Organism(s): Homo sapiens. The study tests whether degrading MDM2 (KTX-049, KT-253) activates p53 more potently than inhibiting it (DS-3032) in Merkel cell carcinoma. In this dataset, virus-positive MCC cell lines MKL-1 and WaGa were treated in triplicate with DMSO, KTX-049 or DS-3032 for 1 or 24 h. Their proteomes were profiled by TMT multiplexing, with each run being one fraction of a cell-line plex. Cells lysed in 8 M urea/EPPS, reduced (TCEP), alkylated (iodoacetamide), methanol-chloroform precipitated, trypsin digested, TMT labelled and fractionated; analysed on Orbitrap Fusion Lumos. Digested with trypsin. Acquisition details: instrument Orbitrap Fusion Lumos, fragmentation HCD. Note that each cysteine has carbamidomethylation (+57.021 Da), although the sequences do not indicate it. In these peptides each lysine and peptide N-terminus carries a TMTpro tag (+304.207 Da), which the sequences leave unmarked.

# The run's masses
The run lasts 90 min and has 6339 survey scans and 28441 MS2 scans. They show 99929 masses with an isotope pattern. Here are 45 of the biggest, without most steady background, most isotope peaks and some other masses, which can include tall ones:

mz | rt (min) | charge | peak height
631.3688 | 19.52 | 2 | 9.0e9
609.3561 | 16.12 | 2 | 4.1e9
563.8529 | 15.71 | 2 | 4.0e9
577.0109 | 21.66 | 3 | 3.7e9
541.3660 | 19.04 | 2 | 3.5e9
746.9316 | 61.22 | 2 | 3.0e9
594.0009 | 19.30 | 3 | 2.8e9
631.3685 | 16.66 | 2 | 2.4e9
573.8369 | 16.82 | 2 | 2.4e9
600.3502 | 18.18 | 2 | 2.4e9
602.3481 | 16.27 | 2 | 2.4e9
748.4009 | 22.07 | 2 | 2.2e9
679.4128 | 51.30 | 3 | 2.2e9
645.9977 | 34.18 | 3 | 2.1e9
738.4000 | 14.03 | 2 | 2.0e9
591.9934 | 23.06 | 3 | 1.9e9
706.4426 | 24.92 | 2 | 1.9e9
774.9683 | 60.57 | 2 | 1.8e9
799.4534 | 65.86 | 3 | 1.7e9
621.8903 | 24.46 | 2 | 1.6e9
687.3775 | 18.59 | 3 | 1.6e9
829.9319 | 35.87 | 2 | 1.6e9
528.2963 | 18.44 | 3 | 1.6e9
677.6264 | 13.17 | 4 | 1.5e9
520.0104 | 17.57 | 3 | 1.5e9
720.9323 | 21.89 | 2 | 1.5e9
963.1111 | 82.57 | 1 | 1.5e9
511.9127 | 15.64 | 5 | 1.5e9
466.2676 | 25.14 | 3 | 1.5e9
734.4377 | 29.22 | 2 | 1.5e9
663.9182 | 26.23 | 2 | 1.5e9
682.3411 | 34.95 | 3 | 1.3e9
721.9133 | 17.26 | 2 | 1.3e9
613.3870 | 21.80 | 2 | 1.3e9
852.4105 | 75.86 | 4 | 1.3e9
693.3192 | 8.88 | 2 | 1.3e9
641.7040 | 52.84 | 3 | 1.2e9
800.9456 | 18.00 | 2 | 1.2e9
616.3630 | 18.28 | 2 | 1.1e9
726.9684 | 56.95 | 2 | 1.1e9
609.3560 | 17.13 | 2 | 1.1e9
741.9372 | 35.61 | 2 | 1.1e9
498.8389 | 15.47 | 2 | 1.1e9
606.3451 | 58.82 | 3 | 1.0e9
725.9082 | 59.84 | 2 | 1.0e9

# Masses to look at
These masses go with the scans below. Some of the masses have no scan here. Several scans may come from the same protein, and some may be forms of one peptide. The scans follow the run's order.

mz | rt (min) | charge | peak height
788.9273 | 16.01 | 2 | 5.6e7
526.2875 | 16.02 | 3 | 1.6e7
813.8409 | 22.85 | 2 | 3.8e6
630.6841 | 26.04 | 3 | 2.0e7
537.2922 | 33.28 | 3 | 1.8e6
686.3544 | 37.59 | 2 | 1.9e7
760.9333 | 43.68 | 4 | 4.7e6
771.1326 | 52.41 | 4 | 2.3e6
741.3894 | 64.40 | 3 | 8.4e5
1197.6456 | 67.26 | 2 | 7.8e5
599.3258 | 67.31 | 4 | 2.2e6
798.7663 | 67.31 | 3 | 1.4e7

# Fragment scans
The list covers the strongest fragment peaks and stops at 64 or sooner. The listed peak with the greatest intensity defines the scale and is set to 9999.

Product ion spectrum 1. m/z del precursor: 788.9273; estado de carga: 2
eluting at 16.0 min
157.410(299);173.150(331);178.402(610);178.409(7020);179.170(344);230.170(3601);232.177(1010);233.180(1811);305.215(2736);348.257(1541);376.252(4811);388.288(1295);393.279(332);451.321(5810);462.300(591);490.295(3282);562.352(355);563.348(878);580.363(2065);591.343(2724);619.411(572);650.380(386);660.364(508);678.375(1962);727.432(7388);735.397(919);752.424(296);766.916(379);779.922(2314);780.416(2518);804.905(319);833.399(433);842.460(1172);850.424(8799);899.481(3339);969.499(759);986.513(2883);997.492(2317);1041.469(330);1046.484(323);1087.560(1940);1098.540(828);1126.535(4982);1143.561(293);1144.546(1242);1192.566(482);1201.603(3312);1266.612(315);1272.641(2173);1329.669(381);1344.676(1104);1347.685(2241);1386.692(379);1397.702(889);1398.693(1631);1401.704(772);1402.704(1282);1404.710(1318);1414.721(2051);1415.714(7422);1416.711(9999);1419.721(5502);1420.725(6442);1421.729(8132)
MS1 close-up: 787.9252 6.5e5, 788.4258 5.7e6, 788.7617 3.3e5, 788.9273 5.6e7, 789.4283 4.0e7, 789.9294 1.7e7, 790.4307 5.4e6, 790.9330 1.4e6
Ranking:
- ANTSGDFEK (prob. 0.99)
Labelled peaks: 305.215 [intact tag], 348.257 [a(1)], 376.252 [b(1)], 451.321 [y(1)], 462.300 [a(2)], 490.295 [b(2)], 562.352 [y(2)-H2O], 563.348 [a(3)], 580.363 [y(2)], 591.343 [b(3)], 650.380 [a(4)], 660.364 [b(4)-H2O], 678.375 [b(4)], 727.432 [y(3)], 735.397 [b(5)], 779.922 [precursor-H2O²⁺], 780.416 [precursor-NH3²⁺], 833.399 [b(6)-NH3], 842.460 [y(4)], 850.424 [b(6)], 899.481 [y(5)], 969.499 [a(7)], 986.513 [y(6)], 997.492 [b(7)], 1087.560 [y(7)], 1098.540 [a(8)], 1126.535 [b(8)], 1201.603 [y(8)]

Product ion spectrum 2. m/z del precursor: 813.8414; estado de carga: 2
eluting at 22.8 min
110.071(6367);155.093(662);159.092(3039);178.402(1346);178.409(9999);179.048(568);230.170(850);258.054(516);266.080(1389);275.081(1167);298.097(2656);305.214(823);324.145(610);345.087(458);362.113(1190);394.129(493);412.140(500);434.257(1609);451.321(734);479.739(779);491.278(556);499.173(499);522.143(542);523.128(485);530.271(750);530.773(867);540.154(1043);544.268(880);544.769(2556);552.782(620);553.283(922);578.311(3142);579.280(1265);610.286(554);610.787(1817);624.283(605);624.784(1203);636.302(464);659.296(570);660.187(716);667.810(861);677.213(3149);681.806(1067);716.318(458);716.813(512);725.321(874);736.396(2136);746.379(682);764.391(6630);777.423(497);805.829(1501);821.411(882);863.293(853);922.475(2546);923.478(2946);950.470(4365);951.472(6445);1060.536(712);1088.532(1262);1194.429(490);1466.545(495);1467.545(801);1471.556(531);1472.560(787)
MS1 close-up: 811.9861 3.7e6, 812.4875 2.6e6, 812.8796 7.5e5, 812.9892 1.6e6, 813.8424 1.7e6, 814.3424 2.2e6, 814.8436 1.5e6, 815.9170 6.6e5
Ranking:
- EGSWWHCNSC (prob. 0.99)
Labelled peaks: 110.071 [immonium H], 159.092 [immonium W], 179.048 [y(1)], 266.080 [y(2)], 305.214 [intact tag], 362.113 [y(3)-H2O], 412.140 [internal HCN], 434.257 [b(1)], 491.278 [b(2)], 499.173 [internal HCNS], 522.143 [y(4)-H2O], 523.128 [y(4)-NH3], 540.154 [y(4)], 544.268 [b(6)²⁺], 578.311 [b(3)], 624.283 [b(7)²⁺], 660.187 [y(5)-NH3], 677.213 [y(5)], 736.396 [a(4)], 746.379 [b(4)-H2O], 764.391 [b(4)], 863.293 [y(6)], 922.475 [a(5)], 923.478 [a(5) 13C], 950.470 [b(5)]

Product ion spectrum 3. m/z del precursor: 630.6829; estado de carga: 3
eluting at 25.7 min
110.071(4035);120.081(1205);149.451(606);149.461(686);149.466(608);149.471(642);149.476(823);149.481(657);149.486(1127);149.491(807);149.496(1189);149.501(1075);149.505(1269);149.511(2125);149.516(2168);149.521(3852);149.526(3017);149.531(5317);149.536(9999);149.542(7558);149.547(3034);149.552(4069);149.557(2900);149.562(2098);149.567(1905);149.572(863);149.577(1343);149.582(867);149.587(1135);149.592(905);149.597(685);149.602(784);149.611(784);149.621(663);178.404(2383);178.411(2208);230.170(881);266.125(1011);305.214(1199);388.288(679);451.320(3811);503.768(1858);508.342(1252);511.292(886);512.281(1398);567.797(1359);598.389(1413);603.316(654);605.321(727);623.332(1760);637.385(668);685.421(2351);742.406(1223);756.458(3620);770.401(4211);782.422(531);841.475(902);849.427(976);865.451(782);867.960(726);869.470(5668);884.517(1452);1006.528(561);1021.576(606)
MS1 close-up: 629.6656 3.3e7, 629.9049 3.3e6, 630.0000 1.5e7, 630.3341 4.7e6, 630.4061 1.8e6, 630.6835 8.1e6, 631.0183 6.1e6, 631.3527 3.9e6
Ranking:
- SGSSFVHQASFK (prob. 0.99)
Labelled peaks: 110.071 [immonium H], 120.081 [immonium F], 305.214 [intact tag], 451.320 [y(1)], 503.768 [b(7)²⁺], 511.292 [y(6)²⁺], 567.797 [b(8)²⁺], 598.389 [y(2)], 603.316 [b(9)²⁺], 605.321 [b(4)-H2O], 623.332 [b(4)], 685.421 [y(3)], 742.406 [a(5)], 756.458 [y(4)], 770.401 [b(5)], 841.475 [a(6)], 869.470 [b(6)], 884.517 [y(5)], 1006.528 [b(7)], 1021.576 [y(6)]

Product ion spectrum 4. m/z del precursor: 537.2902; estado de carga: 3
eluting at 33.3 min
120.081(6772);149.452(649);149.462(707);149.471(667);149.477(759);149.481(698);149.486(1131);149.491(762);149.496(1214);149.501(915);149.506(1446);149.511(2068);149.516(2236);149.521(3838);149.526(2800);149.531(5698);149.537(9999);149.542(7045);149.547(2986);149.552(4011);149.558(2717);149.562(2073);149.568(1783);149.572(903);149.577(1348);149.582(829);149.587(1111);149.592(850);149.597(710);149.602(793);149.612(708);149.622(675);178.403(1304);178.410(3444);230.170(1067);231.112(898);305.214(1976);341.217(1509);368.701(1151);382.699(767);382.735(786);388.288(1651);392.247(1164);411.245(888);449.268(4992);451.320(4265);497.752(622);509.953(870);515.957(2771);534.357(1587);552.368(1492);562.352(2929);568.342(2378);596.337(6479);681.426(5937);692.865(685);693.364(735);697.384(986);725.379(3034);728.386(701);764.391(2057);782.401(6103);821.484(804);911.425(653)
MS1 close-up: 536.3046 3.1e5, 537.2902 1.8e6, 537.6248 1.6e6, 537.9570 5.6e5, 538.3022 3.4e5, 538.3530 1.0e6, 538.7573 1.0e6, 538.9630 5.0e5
Ranking:
- SGFEGM[Oxidation]FT[Dehydrated]K (prob. 0.80)
- something else (prob. 0.20)
Labelled peaks: 120.081 [immonium F], 305.214 [intact tag], 341.217 [y(3)²⁺], 392.247 [b(1)], 449.268 [b(2)], 451.320 [y(1)], 515.957 [precursor-CH4SO³⁺], 534.357 [y(2)], 568.342 [a(3)], 596.337 [b(3)], 681.426 [y(3)], 697.384 [a(4)], 725.379 [b(4)], 764.391 [b(5)-H2O], 782.401 [b(5)], 821.484 [y(5)-CH4SO], 911.425 [b(6)-H2O]

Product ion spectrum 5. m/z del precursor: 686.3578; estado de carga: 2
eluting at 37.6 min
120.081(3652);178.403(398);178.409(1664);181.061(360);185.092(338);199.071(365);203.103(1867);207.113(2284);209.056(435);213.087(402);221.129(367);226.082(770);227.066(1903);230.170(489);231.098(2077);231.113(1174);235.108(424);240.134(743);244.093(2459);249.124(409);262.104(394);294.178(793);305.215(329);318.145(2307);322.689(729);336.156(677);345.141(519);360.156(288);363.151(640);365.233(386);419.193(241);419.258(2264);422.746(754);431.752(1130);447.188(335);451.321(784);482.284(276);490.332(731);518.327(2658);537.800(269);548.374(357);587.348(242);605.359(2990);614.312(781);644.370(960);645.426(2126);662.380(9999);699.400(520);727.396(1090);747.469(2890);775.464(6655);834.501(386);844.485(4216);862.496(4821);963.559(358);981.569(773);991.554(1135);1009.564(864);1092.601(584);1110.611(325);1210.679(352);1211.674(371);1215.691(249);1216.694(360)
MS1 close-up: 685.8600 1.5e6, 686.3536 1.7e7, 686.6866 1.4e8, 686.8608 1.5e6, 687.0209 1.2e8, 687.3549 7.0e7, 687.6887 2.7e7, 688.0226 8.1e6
Ranking:
- NVSGISFTEN (prob. 0.99)
Labelled peaks: 120.081 [immonium F], 203.103 [internal TE-CO], 207.113 [internal SF-CO], 213.087 [internal TE-H2O], 221.129 [internal FT-CO], 231.098 [internal TE], 231.113 [internal FT-H2O], 235.108 [internal SF], 244.093 [y(2)-H2O], 249.124 [internal FT], 262.104 [y(2)], 305.215 [intact tag], 318.145 [internal SFT-H2O], 336.156 [internal SFT], 345.141 [y(3)-H2O], 363.151 [y(3)], 419.258 [b(1)], 490.332 [a(2)], 518.327 [b(2)], 587.348 [b(3)-H2O], 605.359 [b(3)], 644.370 [b(4)-H2O], 662.380 [b(4)], 747.469 [a(5)], 775.464 [b(5)], 834.501 [a(6)], 844.485 [b(6)-H2O], 862.496 [b(6)], 981.569 [a(7)], 991.554 [b(7)-H2O], 1009.564 [b(7)], 1092.601 [b(8)-H2O], 1110.611 [b(8)]

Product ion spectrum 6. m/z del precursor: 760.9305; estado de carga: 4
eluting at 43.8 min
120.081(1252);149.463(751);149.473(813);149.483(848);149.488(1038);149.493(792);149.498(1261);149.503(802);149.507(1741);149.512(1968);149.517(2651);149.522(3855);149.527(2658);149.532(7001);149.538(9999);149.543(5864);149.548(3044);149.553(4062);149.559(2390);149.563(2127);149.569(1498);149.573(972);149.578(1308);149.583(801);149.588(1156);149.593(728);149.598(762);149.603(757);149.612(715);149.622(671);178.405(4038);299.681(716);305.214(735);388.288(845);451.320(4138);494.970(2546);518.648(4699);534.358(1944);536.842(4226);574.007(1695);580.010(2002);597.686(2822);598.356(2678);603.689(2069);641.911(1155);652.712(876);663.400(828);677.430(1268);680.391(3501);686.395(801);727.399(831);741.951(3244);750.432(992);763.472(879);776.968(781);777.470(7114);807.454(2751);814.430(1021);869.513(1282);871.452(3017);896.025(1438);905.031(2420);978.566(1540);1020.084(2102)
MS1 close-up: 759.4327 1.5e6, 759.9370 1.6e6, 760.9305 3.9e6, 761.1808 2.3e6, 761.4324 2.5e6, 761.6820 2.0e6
Ranking:
- PTHKPIAEAPSAFTLGSEM[Oxidation]K (prob. 0.99)
Labelled peaks: 120.081 [immonium F], 299.681 [y(2)²⁺], 305.214 [intact tag], 451.320 [y(1)], 494.970 [b(8)³⁺], 518.648 [b(9)³⁺], 534.358 [y(2)-CH4SO], 536.842 [b(4)²⁺], 580.010 [b(11)³⁺], 598.356 [y(2)], 603.689 [b(12)³⁺], 641.911 [b(6)²⁺], 652.712 [b(13)³⁺], 663.400 [y(3)-CH4SO], 677.430 [b(7)²⁺], 686.395 [b(14)³⁺], 727.399 [y(3)], 741.951 [b(8)²⁺], 750.432 [y(4)-CH4SO], 777.470 [b(9)²⁺], 807.454 [y(5)-CH4SO], 814.430 [y(4)], 869.513 [b(11)²⁺], 871.452 [y(5)], 896.025 [b(12)-H2O²⁺], 905.031 [b(12)²⁺], 978.566 [b(13)²⁺], 1020.084 [b(14)-H2O²⁺]

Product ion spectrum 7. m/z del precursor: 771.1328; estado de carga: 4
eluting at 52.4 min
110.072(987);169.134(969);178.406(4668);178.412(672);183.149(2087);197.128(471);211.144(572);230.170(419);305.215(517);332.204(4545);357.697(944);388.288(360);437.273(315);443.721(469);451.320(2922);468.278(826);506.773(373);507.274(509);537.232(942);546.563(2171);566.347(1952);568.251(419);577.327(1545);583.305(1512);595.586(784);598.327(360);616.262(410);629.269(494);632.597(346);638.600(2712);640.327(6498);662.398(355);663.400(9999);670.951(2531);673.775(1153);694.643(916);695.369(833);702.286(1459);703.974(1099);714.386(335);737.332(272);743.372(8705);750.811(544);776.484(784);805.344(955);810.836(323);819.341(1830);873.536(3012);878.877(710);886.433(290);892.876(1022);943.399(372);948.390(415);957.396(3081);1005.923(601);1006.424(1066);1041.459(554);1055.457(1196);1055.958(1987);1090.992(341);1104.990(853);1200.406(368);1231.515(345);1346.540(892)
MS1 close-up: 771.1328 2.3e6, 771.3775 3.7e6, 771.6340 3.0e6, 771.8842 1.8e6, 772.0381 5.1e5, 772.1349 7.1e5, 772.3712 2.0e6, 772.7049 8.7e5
Ranking:
- GGSAHGDDDDDGPHFEPVVPLPDK (prob. 0.99)
Labelled peaks: 110.072 [immonium H], 169.134 [internal PV-CO], 183.149 [internal PL-CO], 197.128 [internal PV], 211.144 [internal PL], 305.215 [intact tag], 332.204 [y(3)²⁺], 357.697 [b(5)²⁺], 437.273 [y(5)²⁺], 443.721 [b(7)²⁺], 451.320 [y(1)], 546.563 [b(14)³⁺], 566.347 [y(2)], 577.327 [b(4)], 595.586 [b(15)³⁺], 616.262 [b(10)²⁺], 638.600 [b(16)³⁺], 663.400 [y(3)], 670.951 [b(17)³⁺], 673.775 [b(11)²⁺], 702.286 [b(12)²⁺], 703.974 [b(18)³⁺], 714.386 [b(5)], 750.811 [b(13)²⁺], 776.484 [y(4)], 819.341 [b(14)²⁺], 873.536 [y(5)], 886.433 [b(7)], 892.876 [b(15)²⁺], 948.390 [b(16)-H2O²⁺], 957.396 [b(16)²⁺], 1005.923 [b(17)²⁺], 1006.424 [b(17)²⁺ 13C], 1055.457 [b(18)²⁺], 1055.958 [b(18)²⁺ 13C], 1104.990 [b(19)²⁺], 1231.515 [b(10)], 1346.540 [b(11)]

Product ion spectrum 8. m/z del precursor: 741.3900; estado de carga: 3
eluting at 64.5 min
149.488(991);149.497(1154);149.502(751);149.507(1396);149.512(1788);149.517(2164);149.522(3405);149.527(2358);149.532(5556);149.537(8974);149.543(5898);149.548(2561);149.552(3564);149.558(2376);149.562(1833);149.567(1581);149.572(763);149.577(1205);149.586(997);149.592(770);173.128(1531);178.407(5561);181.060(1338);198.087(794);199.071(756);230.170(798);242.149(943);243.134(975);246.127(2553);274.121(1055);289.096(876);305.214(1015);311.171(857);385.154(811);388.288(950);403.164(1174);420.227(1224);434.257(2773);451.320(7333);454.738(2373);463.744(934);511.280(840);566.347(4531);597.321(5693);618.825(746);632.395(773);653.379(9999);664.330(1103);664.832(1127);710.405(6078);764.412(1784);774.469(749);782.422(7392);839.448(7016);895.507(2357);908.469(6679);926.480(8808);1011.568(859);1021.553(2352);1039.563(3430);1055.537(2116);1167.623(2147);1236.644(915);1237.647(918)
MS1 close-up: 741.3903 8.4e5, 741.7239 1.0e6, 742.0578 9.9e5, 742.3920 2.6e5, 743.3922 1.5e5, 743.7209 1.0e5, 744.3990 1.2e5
Ranking:
- EYLESLQCLESDK (prob. 0.99)
Labelled peaks: 242.149 [internal LQ], 243.134 [internal LE], 246.127 [internal CL-CO], 274.121 [internal CL], 289.096 [internal QC], 305.214 [intact tag], 385.154 [internal CLE-H2O], 403.164 [internal CLE], 434.257 [b(1)], 451.320 [y(1)], 566.347 [y(2)], 597.321 [b(2)], 653.379 [y(3)], 710.405 [b(3)], 764.412 [y(4)-H2O], 782.422 [y(4)], 839.448 [b(4)], 895.507 [y(5)], 908.469 [b(5)-H2O], 926.480 [b(5)], 1011.568 [a(6)], 1021.553 [b(6)-H2O], 1039.563 [b(6)], 1055.537 [y(6)], 1167.623 [b(7)]

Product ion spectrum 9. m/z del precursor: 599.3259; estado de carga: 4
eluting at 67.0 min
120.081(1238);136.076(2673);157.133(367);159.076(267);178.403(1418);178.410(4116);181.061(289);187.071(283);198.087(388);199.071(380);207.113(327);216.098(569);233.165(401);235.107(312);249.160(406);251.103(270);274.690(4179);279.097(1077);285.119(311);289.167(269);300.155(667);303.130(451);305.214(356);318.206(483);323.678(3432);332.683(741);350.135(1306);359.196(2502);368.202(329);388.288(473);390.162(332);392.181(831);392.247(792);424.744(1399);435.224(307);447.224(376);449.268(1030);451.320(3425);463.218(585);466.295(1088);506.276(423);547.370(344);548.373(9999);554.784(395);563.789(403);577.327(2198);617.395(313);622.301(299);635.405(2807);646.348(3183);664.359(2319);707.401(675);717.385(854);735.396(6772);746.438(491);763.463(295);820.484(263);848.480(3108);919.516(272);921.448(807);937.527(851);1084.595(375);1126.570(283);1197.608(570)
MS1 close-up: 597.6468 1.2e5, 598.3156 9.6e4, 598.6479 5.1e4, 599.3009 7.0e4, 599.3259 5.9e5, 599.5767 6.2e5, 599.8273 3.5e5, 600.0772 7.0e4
Ranking:
- SGQSALYDALFSSQSPK (prob. 0.99)
Labelled peaks: 120.081 [immonium F], 136.076 [immonium Y], 159.076 [internal SA], 187.071 [internal DA], 198.087 [internal QS-H2O], 207.113 [internal FS-CO], 216.098 [internal QS], 235.107 [internal FS], 251.103 [internal YD-CO], 274.690 [y(2)²⁺], 279.097 [internal YD], 285.119 [internal SSQ-H2O], 300.155 [internal DAL], 303.130 [internal SSQ], 305.214 [intact tag], 318.206 [y(3)²⁺], 350.135 [internal YDA], 390.162 [internal SSQS], 392.181 [internal LYD], 392.247 [b(1)], 435.224 [internal SALY], 447.224 [internal DALF], 449.268 [b(2)], 451.320 [y(1)], 463.218 [internal ALYD], 548.373 [y(2)], 577.327 [b(3)], 617.395 [y(3)-H2O], 635.405 [y(3)], 646.348 [b(4)-H2O], 664.359 [b(4)], 707.401 [a(5)], 717.385 [b(5)-H2O], 735.396 [b(5)], 746.438 [y(4)-NH3], 763.463 [y(4)], 820.484 [a(6)], 848.480 [b(6)], 919.516 [y(6)-H2O], 937.527 [y(6)], 1084.595 [y(7)], 1126.570 [b(8)], 1197.608 [b(9)]

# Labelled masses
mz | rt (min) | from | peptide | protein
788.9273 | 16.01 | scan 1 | ANTSGDFEK | RANBP2 (or a close relative)
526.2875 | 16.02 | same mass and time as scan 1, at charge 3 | ANTSGDFEK | RANBP2 (or a close relative)
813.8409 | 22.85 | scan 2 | EGSWWHCNSC | RANBP2
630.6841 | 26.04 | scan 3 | SGSSFVHQASFK | RANBP2
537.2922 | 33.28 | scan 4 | SGFEGM[Oxidation]FT[Dehydrated]K (uncertain) | RANBP2, if the peptide is right
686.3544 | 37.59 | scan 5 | NVSGISFTEN | RANBP2
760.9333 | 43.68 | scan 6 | PTHKPIAEAPSAFTLGSEM[Oxidation]K | RANBP2
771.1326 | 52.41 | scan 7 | GGSAHGDDDDDGPHFEPVVPLPDK | RANBP2
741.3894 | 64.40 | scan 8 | EYLESLQCLESDK | RANBP2 (or a close relative)
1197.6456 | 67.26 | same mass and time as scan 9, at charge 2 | SGQSALYDALFSSQSPK | RANBP2 (or a close relative)
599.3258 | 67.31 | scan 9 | SGQSALYDALFSSQSPK | RANBP2 (or a close relative)
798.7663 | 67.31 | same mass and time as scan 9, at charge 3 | SGQSALYDALFSSQSPK | RANBP2 (or a close relative)

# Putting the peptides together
- Scans 1, 2, 3, 5, 6, 7, 8 and 9: 8 peptides of E3 SUMO-protein ligase RanBP2 (RANBP2, P49792). These scans cover residues 213-225, 380-396, 1105-1114, 1158-1181, 1352-1361, 1447-1458, 1809-1828 and 1990-1998 of its 3224 residues. 3 of the peptides could also come from a close relative. Scan 4 may belong here too.